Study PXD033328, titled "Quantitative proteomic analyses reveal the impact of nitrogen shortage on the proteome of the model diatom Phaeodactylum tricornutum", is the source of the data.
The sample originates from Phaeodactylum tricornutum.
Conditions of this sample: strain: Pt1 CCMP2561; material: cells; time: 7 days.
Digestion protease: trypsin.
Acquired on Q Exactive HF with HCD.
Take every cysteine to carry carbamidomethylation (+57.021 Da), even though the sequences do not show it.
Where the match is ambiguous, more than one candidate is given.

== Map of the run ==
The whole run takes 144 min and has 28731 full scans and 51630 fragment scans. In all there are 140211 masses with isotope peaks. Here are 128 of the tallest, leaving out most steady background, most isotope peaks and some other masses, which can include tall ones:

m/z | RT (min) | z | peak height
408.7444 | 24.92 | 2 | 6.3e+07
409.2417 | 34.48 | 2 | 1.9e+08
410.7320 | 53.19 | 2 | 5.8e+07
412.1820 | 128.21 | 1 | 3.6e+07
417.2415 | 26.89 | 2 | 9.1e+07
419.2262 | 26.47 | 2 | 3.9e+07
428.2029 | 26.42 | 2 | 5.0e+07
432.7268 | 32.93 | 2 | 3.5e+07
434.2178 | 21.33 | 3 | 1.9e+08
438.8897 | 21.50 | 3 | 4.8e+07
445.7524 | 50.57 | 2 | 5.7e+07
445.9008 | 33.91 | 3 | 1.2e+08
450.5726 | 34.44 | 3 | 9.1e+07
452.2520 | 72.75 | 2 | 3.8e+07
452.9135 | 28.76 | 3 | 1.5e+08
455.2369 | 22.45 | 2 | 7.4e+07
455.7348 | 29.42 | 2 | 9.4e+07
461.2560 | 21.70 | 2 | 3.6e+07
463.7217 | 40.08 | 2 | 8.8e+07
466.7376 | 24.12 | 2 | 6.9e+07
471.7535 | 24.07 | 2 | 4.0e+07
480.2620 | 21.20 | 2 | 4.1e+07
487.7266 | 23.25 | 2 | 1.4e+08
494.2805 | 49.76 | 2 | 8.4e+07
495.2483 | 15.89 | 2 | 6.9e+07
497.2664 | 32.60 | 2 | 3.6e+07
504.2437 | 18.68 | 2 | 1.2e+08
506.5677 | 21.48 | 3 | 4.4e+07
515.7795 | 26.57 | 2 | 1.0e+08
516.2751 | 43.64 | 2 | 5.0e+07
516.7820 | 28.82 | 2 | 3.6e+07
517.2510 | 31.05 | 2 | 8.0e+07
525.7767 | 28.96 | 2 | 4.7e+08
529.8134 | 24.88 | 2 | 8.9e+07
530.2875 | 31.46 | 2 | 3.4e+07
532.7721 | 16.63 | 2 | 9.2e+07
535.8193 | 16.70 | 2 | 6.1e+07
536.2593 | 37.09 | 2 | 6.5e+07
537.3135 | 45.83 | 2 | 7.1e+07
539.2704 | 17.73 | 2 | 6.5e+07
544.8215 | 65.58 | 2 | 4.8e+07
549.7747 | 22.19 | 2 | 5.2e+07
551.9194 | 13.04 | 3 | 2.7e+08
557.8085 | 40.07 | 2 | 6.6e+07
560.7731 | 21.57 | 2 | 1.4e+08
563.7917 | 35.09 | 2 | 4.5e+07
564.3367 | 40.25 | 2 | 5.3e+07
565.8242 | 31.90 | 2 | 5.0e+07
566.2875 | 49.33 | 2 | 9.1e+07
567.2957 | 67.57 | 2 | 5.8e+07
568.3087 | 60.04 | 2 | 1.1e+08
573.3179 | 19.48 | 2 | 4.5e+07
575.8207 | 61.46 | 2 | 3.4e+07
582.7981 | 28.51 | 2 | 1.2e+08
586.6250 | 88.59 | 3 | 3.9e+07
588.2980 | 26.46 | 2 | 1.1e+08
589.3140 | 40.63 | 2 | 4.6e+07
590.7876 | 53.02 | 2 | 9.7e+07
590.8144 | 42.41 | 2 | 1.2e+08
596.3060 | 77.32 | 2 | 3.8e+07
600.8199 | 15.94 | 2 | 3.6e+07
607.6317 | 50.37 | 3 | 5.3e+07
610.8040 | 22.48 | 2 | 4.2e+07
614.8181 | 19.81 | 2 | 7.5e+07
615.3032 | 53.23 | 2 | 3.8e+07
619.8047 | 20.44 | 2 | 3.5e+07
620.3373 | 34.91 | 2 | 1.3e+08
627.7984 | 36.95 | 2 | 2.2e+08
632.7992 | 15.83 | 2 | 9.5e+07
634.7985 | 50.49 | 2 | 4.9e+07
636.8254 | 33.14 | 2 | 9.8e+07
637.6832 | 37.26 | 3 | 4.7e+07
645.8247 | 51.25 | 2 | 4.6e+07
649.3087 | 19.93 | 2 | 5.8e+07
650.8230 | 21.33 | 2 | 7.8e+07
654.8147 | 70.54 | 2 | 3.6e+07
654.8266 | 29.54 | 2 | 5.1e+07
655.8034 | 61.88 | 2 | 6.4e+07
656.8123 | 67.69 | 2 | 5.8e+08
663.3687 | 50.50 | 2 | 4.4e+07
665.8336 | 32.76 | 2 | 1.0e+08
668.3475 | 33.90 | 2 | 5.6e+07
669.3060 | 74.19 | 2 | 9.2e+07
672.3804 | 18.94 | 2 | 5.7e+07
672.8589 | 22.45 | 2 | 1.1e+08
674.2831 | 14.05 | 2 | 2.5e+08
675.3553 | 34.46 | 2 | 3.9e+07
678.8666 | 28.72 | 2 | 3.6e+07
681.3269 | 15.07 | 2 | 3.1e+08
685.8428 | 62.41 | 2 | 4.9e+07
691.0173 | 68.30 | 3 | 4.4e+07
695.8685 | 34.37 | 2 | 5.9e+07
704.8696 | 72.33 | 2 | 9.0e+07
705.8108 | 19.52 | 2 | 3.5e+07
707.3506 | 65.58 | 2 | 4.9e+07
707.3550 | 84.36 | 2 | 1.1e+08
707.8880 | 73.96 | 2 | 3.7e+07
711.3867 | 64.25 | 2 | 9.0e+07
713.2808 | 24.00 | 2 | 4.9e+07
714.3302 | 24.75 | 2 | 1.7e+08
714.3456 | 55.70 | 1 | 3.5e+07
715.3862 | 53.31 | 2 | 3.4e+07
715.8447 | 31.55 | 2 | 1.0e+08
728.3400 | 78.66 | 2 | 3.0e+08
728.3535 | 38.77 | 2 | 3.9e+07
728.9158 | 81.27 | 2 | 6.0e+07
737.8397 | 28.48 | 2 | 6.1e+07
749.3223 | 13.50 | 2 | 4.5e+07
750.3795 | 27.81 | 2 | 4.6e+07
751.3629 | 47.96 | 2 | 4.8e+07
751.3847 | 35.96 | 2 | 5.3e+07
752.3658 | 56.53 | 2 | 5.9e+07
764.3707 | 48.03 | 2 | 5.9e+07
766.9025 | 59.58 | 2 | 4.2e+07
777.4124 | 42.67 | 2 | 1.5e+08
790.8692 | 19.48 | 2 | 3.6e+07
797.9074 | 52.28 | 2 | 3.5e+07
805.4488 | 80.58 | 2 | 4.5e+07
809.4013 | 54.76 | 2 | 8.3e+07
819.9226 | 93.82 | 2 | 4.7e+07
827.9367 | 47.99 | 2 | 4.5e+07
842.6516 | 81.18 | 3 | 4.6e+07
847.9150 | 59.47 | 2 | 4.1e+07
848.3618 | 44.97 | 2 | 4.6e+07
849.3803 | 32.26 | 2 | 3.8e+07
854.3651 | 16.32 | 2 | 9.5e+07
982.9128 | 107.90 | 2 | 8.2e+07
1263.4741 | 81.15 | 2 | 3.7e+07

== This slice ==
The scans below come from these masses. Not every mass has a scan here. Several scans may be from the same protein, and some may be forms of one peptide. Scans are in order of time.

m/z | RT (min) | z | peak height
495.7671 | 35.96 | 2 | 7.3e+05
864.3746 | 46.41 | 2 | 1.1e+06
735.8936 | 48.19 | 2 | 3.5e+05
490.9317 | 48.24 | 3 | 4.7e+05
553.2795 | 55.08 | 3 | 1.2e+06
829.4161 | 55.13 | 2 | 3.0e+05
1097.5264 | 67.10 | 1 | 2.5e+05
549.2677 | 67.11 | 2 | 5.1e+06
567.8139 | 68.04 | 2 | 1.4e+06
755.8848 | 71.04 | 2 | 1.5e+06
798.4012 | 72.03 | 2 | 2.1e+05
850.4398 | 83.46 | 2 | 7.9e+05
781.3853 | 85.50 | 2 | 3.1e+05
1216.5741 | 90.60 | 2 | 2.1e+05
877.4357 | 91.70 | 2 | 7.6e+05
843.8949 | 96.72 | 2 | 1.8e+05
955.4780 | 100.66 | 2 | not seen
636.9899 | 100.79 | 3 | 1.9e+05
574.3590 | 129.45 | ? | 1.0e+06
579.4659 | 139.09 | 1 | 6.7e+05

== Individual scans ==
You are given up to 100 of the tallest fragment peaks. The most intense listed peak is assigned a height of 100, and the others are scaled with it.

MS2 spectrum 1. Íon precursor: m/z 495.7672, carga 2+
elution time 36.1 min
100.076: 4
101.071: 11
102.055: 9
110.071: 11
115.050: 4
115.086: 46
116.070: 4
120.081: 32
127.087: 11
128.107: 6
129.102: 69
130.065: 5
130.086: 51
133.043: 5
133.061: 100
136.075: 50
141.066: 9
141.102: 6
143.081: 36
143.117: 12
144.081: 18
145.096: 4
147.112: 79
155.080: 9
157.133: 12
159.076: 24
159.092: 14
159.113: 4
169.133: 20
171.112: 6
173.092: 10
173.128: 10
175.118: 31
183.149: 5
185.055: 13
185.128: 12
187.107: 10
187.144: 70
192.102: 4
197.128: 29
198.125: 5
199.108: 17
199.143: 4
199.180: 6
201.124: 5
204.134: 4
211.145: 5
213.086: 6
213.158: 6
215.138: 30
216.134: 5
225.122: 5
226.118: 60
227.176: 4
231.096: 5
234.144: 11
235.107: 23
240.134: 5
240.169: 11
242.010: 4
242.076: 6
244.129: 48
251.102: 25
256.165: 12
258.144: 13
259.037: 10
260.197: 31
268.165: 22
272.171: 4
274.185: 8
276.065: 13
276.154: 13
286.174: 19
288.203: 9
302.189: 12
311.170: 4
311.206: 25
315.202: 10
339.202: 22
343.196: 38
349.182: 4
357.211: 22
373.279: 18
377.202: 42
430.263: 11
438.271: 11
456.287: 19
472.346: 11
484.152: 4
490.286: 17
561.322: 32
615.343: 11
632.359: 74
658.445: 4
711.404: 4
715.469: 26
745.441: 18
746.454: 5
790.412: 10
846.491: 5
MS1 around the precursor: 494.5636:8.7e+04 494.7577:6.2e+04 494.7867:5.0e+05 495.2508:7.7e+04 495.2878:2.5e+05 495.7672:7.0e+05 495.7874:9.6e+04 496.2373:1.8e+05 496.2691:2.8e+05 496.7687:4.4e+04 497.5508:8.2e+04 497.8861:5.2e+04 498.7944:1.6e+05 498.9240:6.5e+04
Identified fragments: 129.102 is y1-H2O, 130.086 is y1-NH3, 133.043 is imm(C(cam)), 147.112 is y1, 260.197 is y2, 276.065 is b2, 373.279 is y3, 472.346 is y4, 658.445 is y6, 715.469 is y7
Top hit: DCGSVVILK, very likely, 90%

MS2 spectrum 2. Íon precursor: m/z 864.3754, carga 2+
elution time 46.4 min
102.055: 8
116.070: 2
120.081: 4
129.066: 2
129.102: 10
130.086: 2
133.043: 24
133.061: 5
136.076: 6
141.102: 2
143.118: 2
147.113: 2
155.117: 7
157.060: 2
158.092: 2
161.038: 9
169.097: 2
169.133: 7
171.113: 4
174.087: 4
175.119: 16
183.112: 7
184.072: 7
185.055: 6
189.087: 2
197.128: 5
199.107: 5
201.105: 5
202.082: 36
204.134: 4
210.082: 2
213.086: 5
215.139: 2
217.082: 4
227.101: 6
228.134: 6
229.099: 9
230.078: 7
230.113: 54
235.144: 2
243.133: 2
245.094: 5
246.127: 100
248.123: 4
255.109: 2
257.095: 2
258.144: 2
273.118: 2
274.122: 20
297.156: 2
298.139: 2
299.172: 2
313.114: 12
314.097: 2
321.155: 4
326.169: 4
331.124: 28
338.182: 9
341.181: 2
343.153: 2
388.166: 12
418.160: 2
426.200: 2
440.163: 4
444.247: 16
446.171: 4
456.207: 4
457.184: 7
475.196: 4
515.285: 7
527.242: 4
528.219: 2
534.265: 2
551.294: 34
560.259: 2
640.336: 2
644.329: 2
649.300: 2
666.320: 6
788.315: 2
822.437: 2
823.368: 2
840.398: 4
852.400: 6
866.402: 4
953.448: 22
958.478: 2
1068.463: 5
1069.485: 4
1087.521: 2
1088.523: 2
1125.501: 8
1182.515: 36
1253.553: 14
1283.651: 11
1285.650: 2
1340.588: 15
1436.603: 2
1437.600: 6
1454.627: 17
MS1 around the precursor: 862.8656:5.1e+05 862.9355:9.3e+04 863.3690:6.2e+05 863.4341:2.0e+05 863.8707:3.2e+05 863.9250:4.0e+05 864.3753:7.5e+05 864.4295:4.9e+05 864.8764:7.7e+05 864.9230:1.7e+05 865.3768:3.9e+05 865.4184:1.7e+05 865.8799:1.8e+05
Identified fragments: 129.066 is int. AG, 133.043 is a1, 136.076 is imm(Y), 158.092 is y1-NH3, 174.087 is int. NS-CO, 175.119 is y1, 184.072 is int. NS-H2O, 189.087 is int. DT-CO, 202.082 is int. NS, 217.082 is int. DT, 228.134 is int. IN, 230.078 is int. DN, 246.127 is a2, 255.109 is int. NSA-H2O, 273.118 is int. NSA, 274.122 is b2, 321.155 is y2-NH3, 331.124 is int. GGDT, 338.182 is y2, 388.166 is b3, 457.184 is b4-H2O, 475.196 is b4, 528.219 is b5-H2O, 534.265 is y4-NH3, 551.294 is y4, 649.300 is y5-NH3, 666.320 is y5, 852.400 is y6, 953.448 is y7, 1125.501 is y9, 1182.515 is y10, 1253.553 is y11, 1340.588 is y12, 1437.600 is y13-NH3, 1454.627 is y13
Top hit: CINSAGGDTWDNVYR, near certain, 99%

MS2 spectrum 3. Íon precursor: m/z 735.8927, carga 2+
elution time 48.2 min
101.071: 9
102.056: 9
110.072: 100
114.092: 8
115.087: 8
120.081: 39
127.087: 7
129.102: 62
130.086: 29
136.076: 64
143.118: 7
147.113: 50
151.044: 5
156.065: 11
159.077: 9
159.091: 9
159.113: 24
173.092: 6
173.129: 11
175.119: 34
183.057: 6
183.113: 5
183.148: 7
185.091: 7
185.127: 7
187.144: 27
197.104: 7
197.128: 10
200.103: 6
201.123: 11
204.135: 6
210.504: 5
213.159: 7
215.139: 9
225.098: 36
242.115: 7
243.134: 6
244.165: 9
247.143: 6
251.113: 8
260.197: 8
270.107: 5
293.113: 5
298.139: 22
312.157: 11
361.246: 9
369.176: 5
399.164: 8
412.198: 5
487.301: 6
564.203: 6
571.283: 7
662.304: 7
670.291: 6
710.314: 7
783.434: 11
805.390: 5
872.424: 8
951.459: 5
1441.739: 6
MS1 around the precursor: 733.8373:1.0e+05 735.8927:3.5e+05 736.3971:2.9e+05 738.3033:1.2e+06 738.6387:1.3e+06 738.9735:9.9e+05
Identified fragments: 110.072 is imm(H), 129.102 is y1-H2O, 130.086 is y1-NH3, 147.113 is y1, 197.104 is a2, 225.098 is b2, 260.197 is y2, 312.157 is int. PVD, 361.246 is y3, 399.164 is b4, 412.198 is b8(2+), 710.314 is b7, 805.390 is b8-H2O
Top hit: HSSSPVDLTSVTLK, near certain, 99%

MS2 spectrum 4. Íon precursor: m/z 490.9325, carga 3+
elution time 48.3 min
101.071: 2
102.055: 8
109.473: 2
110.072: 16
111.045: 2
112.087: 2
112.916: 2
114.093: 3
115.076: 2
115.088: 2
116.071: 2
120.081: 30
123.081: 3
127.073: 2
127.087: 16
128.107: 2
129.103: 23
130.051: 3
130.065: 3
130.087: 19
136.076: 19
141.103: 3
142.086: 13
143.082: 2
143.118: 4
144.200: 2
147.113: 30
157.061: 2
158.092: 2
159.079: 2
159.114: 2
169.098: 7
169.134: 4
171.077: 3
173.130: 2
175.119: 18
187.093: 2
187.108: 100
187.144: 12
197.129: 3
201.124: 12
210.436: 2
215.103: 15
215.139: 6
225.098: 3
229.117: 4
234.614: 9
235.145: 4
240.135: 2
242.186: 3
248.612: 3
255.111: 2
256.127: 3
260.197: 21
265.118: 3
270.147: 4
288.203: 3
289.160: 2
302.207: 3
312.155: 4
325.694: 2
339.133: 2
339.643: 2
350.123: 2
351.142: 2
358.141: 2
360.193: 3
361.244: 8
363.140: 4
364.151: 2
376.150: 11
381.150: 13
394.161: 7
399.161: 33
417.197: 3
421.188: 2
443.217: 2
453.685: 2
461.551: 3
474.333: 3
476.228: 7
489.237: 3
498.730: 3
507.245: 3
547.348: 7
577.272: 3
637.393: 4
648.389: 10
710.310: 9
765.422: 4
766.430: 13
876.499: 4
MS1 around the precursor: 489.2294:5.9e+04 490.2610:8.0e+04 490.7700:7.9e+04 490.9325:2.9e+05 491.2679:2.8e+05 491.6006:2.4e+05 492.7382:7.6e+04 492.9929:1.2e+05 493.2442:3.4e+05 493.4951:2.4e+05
Same neutral mass as scan 3, in a different charge state and at about the same time. Recurring here: that scan's b2, b4, b7, y1, y2 and y3.
Identified fragments: 110.072 is imm(H), 129.103 is y1-H2O, 130.087 is y1-NH3, 147.113 is y1, 225.098 is b2, 242.186 is y2-H2O, 248.612 is b5(2+), 260.197 is y2, 312.155 is int. PVD, 361.244 is y3, 381.150 is b4-H2O, 399.161 is b4, 417.197 is int. DLTS, 547.348 is y5, 577.272 is b6-H2O, 648.389 is y6, 710.310 is b7, 876.499 is y8
Top hit: HSSSPVDLTSVTLK, near certain, 99%

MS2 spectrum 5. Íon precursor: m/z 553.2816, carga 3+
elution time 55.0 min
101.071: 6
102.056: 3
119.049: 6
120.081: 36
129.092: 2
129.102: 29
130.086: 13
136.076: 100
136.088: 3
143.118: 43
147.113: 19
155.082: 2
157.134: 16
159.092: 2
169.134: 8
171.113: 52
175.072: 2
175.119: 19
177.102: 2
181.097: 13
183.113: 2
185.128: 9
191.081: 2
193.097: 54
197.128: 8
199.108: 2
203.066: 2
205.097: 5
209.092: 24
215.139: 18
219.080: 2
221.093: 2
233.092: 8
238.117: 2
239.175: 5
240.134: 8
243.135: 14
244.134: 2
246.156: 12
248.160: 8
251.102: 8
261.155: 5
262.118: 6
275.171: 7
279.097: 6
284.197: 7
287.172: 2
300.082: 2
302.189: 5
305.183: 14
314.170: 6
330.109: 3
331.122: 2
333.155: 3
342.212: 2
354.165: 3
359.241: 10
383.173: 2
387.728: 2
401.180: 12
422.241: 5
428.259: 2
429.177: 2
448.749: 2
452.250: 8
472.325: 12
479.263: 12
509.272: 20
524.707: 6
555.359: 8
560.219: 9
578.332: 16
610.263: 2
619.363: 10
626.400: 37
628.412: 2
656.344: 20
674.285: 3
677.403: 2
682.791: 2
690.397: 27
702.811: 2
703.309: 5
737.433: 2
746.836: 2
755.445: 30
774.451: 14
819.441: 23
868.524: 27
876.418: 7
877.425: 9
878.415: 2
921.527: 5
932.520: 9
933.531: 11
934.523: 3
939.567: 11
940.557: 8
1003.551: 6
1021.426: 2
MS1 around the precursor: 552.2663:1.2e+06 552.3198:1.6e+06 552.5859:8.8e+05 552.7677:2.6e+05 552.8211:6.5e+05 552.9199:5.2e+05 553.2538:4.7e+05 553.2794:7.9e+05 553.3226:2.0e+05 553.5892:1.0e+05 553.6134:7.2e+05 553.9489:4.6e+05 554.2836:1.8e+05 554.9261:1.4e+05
Identified fragments: 101.071 is imm(Q), 120.081 is imm(F), 129.102 is y1-H2O, 130.086 is y1-NH3, 136.076 is imm(Y), 147.113 is y1, 240.134 is y5(2+), 251.102 is a2, 262.118 is int. GFG, 275.171 is y3, 279.097 is b2, 331.122 is int. SDQ, 333.155 is int. GFGA, 387.728 is y8(2+), 422.241 is y4, 479.263 is y5, 578.332 is y6, 677.403 is y7, 774.451 is y8, 921.527 is y9
Top hit: YDSDQKFPVVGFGAK, near certain, 99%
Probably mixed in: VALEAM[Oxidation]ILAR/2 at m/z 551.82, with 171.113 is b2, 175.119 is y1, 246.156 is y2, 284.197 is b3, 359.241 is y3, 472.325 is y4, 619.363 is y5, 690.397 is y6, 819.441 is y7, 932.520 is y8

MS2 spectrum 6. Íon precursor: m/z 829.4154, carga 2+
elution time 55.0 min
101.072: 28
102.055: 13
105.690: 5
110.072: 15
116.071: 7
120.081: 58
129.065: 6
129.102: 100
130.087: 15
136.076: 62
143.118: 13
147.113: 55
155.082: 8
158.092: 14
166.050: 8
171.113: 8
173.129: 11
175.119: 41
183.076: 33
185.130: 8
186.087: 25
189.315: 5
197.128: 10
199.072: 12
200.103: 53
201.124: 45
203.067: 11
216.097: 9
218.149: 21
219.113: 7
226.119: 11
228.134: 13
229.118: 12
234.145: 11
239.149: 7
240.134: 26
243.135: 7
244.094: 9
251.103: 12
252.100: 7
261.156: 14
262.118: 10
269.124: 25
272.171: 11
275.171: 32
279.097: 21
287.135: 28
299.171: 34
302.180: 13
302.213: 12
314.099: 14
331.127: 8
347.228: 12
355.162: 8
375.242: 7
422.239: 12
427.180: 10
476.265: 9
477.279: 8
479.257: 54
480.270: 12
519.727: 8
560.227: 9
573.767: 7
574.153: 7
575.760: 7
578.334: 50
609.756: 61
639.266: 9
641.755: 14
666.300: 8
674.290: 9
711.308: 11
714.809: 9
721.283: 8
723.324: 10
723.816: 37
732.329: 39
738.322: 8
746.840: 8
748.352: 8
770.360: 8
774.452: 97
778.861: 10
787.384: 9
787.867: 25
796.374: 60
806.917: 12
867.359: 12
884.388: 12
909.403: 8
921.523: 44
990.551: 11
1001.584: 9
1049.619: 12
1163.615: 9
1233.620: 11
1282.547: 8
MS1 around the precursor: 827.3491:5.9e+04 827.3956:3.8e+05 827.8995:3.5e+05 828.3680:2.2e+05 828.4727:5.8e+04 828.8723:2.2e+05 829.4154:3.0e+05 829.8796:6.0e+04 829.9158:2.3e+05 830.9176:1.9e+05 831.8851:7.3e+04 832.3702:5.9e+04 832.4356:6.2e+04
Same neutral mass as scan 5, at another charge and at about the same time. Recurring here: that scan's b2, y1, y3, y4, y5, y6, y8 and y9.
Identified fragments: 101.072 is imm(Q), 120.081 is imm(F), 129.102 is y1-H2O, 130.087 is y1-NH3, 136.076 is imm(Y), 147.113 is y1, 201.124 is y2-NH3, 218.149 is y2, 251.103 is a2, 262.118 is int. GFG, 275.171 is y3, 279.097 is b2, 331.127 is int. SDQ, 422.239 is y4, 479.257 is y5, 578.334 is y6, 774.452 is y8, 867.359 is b7-NH3, 884.388 is b7, 921.523 is y9, 1049.619 is y10
Top hit: YDSDQKFPVVGFGAK, near certain, 99%

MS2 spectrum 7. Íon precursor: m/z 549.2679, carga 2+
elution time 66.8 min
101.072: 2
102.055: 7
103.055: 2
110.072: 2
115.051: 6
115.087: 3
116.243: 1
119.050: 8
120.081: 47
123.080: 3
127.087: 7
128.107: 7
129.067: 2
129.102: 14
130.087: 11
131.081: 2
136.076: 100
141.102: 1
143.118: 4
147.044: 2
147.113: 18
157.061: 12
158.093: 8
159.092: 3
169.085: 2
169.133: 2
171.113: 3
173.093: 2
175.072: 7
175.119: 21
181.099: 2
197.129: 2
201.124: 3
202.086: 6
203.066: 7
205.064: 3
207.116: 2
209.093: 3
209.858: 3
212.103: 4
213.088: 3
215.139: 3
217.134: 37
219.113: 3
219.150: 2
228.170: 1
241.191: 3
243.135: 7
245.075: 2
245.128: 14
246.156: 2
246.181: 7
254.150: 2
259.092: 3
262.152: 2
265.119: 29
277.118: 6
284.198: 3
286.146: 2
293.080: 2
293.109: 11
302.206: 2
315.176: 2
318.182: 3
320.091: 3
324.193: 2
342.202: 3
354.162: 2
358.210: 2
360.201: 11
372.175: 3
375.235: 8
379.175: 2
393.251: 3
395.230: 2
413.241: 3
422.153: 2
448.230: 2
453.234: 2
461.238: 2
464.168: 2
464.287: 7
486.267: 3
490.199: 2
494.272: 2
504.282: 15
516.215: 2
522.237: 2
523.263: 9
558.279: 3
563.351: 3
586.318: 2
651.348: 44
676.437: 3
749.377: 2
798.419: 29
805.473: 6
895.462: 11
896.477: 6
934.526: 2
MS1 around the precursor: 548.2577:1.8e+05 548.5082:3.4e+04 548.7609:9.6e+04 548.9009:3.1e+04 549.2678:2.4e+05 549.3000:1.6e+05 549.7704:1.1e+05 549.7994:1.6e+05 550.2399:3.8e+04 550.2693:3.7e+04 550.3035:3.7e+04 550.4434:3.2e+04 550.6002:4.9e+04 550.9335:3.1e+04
Identified fragments: 102.055 is imm(E), 120.081 is imm(F), 158.093 is y1-NH3, 175.072 is a2, 175.119 is y1, 203.066 is b2, 245.128 is y2-NH3, 262.152 is y2, 358.210 is y3-NH3, 375.235 is y3, 486.267 is y4-H2O, 504.282 is y4, 651.348 is y5, 798.419 is y6, 895.462 is y7
Top hit: SDPFFELSR, near certain, 99%
Probably mixed in: YEELVAFVK/2 at m/z 549.30, with 147.113 is y1, 246.181 is y2, 393.251 is y3, 464.287 is y4, 676.437 is y6, 934.526 is y8

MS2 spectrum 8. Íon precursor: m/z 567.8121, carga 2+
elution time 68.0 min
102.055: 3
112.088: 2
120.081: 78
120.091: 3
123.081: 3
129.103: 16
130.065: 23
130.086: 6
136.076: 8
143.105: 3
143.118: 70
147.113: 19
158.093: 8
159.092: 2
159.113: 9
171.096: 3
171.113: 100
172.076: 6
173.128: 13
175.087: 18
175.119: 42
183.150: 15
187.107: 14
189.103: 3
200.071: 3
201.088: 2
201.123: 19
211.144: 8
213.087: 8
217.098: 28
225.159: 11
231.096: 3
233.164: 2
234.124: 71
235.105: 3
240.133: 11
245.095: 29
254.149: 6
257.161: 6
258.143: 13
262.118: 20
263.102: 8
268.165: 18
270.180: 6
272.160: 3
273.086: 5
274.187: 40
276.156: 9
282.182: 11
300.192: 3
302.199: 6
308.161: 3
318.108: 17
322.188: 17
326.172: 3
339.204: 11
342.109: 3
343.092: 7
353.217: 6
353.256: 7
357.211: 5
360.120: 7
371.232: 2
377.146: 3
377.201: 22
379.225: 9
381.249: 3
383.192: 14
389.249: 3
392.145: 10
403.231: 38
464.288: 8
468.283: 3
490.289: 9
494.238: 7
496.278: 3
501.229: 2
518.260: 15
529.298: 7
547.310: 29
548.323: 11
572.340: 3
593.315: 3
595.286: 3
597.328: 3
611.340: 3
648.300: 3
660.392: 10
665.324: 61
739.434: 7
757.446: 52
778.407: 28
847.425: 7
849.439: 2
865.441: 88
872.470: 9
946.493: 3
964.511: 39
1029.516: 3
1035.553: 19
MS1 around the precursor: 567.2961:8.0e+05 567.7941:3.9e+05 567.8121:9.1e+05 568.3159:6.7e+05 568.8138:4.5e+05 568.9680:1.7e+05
Identified fragments: 102.055 is imm(E), 112.088 is imm(R-NH3), 120.081 is imm(F), 143.118 is a2, 158.093 is y1-NH3, 159.113 is int. VS-CO, 171.113 is b2, 173.128 is int. SI-CO, 175.119 is y1, 187.107 is int. VS, 201.123 is int. SI, 240.133 is int. AVS-H2O, 257.161 is y2-NH3, 258.143 is int. AVS, 263.102 is int. FD, 270.180 is b3, 274.187 is y2, 282.182 is int. VSI-H2O, 300.192 is int. VSI, 339.204 is b4-H2O, 357.211 is b4, 371.232 is int. AVSI, 392.145 is int. FDE, 403.231 is y3, 501.229 is y4-NH3, 518.260 is y4, 648.300 is y5-NH3, 665.324 is y5, 778.407 is y6, 847.425 is y7-H2O, 865.441 is y7, 946.493 is y8-H2O, 964.511 is y8, 1035.553 is y9
Top hit: VAVSIFDEVR, near certain, 99%

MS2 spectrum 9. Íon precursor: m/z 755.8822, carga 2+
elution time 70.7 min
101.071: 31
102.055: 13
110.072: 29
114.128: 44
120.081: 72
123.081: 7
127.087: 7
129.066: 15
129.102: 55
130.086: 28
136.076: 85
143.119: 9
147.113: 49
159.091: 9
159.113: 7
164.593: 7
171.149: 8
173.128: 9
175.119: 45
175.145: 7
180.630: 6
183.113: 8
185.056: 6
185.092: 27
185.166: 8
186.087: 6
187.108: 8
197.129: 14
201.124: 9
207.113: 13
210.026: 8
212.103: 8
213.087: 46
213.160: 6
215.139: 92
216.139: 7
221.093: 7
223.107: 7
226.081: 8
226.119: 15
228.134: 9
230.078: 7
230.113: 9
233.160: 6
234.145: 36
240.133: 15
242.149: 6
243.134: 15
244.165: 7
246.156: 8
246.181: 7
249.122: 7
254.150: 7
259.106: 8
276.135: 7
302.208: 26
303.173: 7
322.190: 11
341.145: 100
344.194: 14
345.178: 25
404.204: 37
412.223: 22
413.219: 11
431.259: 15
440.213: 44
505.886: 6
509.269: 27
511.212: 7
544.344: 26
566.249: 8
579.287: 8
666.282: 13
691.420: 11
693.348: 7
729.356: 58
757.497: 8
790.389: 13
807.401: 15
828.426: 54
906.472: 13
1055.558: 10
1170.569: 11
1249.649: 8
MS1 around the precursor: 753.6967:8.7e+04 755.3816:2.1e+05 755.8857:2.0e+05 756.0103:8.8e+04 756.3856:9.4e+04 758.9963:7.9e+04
Identified fragments: 101.071 is imm(Q), 102.055 is a1, 120.081 is imm(F), 129.102 is y1-H2O, 130.086 is y1-NH3, 136.076 is imm(Y), 147.113 is y1, 215.139 is a2, 234.145 is y2, 243.134 is b2, 341.145 is int. PDQ, 344.194 is y3-H2O, 345.178 is y3-NH3, 440.213 is int. PDQV, 509.269 is y4, 566.249 is b5-NH3, 729.356 is y6, 828.426 is y7, 1055.558 is y9, 1170.569 is y10
Top hit: EIPDQVVGYFQSK selected as M+1, near certain, 99%

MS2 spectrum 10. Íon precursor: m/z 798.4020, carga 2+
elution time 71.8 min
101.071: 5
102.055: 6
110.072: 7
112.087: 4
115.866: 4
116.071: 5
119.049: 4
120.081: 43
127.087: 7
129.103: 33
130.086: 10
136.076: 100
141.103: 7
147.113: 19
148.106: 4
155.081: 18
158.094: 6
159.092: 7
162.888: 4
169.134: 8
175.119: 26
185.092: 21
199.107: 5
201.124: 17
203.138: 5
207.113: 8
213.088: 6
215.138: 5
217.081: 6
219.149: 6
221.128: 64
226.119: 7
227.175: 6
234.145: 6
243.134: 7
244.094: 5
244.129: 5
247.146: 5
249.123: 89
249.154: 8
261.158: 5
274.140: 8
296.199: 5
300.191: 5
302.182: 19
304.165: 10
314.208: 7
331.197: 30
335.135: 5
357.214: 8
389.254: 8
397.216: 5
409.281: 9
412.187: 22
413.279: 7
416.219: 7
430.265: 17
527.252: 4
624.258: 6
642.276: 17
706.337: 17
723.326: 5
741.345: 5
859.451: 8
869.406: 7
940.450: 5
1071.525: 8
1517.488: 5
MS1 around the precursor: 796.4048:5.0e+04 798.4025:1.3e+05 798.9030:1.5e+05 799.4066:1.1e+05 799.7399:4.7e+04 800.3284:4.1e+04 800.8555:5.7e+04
Identified fragments: 120.081 is imm(F), 129.103 is y1-H2O, 130.086 is y1-NH3, 136.076 is imm(Y), 147.113 is y1, 185.092 is int. PS, 213.088 is int. PD, 221.128 is a2, 234.145 is y2, 249.123 is b2, 331.197 is y3, 412.187 is b3, 430.265 is y4, 859.451 is y9, 1071.525 is y11
Top hit: TFYLPDGTGVDVPSK, near certain, 99%

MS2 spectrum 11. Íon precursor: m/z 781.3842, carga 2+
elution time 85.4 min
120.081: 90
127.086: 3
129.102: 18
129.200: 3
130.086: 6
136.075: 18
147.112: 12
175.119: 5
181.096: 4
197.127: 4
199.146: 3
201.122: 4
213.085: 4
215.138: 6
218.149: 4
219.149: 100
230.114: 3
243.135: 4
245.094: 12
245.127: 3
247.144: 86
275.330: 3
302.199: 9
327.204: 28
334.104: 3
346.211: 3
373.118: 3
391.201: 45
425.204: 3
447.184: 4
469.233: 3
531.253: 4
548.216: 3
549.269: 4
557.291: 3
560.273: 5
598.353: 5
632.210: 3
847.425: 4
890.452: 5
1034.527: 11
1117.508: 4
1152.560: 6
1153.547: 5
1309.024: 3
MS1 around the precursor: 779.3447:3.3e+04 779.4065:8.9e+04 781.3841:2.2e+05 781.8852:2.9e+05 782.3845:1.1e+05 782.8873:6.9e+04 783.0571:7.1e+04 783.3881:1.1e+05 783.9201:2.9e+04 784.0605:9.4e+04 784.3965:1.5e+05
Identified fragments: 120.081 is imm(F), 129.102 is y1-H2O, 130.086 is y1-NH3, 136.075 is imm(Y), 147.112 is y1, 215.138 is int. EL-CO, 219.149 is a2, 243.135 is int. EL, 245.094 is int. PM[Oxidation], 247.144 is b2, 327.204 is y3-CH4SO, 346.211 is b3, 391.201 is y3, 531.253 is y5-H2O, 549.269 is y5, 598.353 is y6-CH4SO, 1152.560 is y10-CH4SO, 1153.547 is b10-H2O
Top hit: VFVFDYELGTPM[Oxidation]K, very likely, 90%

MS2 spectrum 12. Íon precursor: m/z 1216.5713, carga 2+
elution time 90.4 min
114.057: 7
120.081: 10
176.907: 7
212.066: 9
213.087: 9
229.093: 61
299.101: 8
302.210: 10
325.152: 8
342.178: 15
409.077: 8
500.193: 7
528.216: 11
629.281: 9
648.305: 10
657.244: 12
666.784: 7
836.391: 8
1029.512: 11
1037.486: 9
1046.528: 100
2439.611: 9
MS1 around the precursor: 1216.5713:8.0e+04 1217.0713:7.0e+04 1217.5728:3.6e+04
Identified fragments: 212.066 is b2-NH3, 213.087 is int. PD, 229.093 is b2, 325.152 is b3-NH3, 342.178 is b3, 836.391 is y8, 1029.512 is y10-NH3, 1046.528 is y10
Top hit: NNLSPDWEESTLPLSTLCGGNK, toss-up, 60%

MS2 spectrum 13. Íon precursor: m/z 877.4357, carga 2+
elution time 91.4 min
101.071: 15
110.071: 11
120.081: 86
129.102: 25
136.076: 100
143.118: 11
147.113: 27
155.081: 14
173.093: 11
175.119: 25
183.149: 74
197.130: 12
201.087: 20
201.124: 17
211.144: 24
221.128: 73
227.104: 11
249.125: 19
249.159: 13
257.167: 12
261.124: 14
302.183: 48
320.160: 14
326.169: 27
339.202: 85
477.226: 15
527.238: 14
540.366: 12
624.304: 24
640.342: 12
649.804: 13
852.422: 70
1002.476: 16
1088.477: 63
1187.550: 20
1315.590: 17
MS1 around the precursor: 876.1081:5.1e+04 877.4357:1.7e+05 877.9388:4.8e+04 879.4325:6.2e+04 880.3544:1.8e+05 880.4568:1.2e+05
Identified fragments: 101.071 is imm(Q), 120.081 is imm(F), 129.102 is y1-H2O, 136.076 is imm(Y), 147.113 is y1, 201.124 is a2, 326.169 is b3, 339.202 is int. PIQ, 477.226 is y5, 624.304 is y6, 649.804 is y12-NH3(2+), 1088.477 is y10, 1187.550 is y11, 1315.590 is y12
Top hit: DLPIQVSVYDFEGSGK, very likely, 90%

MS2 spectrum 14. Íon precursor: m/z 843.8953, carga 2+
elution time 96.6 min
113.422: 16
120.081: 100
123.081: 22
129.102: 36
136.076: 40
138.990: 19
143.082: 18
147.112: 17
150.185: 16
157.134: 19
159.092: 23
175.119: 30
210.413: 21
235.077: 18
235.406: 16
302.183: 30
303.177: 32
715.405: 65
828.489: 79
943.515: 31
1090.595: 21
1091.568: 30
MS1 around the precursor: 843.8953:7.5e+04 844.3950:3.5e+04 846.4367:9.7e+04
Identified fragments: 120.081 is imm(F), 175.119 is y1, 235.077 is b2, 303.177 is y3, 715.405 is y7, 828.489 is y8, 943.515 is y9, 1090.595 is y10
Top hit: SM[Oxidation]GSAM[Oxidation]FDIGELLGAR, very likely, 90%

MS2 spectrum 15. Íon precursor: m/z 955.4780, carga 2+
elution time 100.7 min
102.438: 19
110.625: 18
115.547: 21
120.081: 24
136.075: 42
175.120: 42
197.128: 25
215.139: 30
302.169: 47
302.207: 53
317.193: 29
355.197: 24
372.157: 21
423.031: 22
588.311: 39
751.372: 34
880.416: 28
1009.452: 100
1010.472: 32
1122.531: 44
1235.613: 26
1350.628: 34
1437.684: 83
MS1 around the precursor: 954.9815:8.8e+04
Identified fragments: 136.075 is imm(Y), 175.120 is y1, 197.128 is b2-H2O, 215.139 is b2, 317.193 is y3, 355.197 is b4-H2O, 588.311 is y6, 751.372 is y7, 880.416 is y8, 1009.452 is y9, 1122.531 is y10, 1235.613 is y11, 1437.684 is y13
Top hit: ITASVSDLLEEYGVDAAR selected as M+1, near certain, 99%

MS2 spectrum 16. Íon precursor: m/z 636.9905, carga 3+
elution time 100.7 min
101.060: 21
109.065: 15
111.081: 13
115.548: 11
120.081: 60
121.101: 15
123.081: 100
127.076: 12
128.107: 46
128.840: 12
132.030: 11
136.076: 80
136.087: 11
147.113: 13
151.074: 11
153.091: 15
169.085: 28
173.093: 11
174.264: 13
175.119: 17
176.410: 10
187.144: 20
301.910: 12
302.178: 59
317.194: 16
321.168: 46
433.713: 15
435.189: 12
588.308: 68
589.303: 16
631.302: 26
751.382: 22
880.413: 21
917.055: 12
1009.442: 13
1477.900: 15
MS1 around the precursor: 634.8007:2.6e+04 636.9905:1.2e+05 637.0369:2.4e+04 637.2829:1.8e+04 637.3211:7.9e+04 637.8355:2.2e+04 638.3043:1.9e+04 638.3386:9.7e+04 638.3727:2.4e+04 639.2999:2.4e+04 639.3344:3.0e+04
Identified fragments: 136.076 is imm(Y), 175.119 is y1, 187.144 is a2, 317.194 is y3, 435.189 is int. YGVD, 588.308 is y6, 751.382 is y7, 880.413 is y8, 1009.442 is y9
Top hit: ITASVSDLLEEYGVDAAR, very likely, 90%

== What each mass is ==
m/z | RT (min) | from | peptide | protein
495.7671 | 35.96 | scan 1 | DCGSVVILK | CPNE1b
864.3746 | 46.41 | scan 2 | CINSAGGDTWDNVYR | CPNE1b
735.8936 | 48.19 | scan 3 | HSSSPVDLTSVTLK | CPNE1b
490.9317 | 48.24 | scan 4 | HSSSPVDLTSVTLK | CPNE1b
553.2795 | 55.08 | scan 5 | YDSDQKFPVVGFGAK | CPNE1b
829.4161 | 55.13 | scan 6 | YDSDQKFPVVGFGAK | CPNE1b
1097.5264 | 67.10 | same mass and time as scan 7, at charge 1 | SDPFFELSR | CPNE1b
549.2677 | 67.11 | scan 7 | SDPFFELSR | CPNE1b
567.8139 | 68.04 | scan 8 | VAVSIFDEVR | CPNE1b
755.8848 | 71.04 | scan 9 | EIPDQVVGYFQSK selected as M+1 | CPNE1b
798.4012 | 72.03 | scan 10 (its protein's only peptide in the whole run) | TFYLPDGTGVDVPSK | Uncharacterized protein (A0A8J9X9L0) (rests on one peptide)
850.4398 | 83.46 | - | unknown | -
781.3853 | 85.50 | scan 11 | VFVFDYELGTPM[Oxidation]K | CPNE1b
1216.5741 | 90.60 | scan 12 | NNLSPDWEESTLPLSTLCGGNK (uncertain) | CPNE1b, if the peptide is right
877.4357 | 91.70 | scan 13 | DLPIQVSVYDFEGSGK | CPNE1b
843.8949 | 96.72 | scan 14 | SM[Oxidation]GSAM[Oxidation]FDIGELLGAR | CPNE1b
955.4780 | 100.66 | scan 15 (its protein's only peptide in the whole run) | ITASVSDLLEEYGVDAAR selected as M+1 | L-dopachrome isomerase (B7GBD1) (rests on one peptide)
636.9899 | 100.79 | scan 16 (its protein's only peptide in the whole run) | ITASVSDLLEEYGVDAAR | L-dopachrome isomerase (B7GBD1) (rests on one peptide)
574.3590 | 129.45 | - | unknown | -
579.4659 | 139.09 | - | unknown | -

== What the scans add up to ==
- Scans 1, 2, 3, 4, 5, 6, 7, 8, 9, 11, 13 and 14: 10 peptides of Copine 1 (CPNE1b, B7FSV2). These scans cover residues 21-43, 49-64, 110-133, 161-176, 213-221, 291-305 and 439-465 of its 469 residues. Scan 12 may belong here too.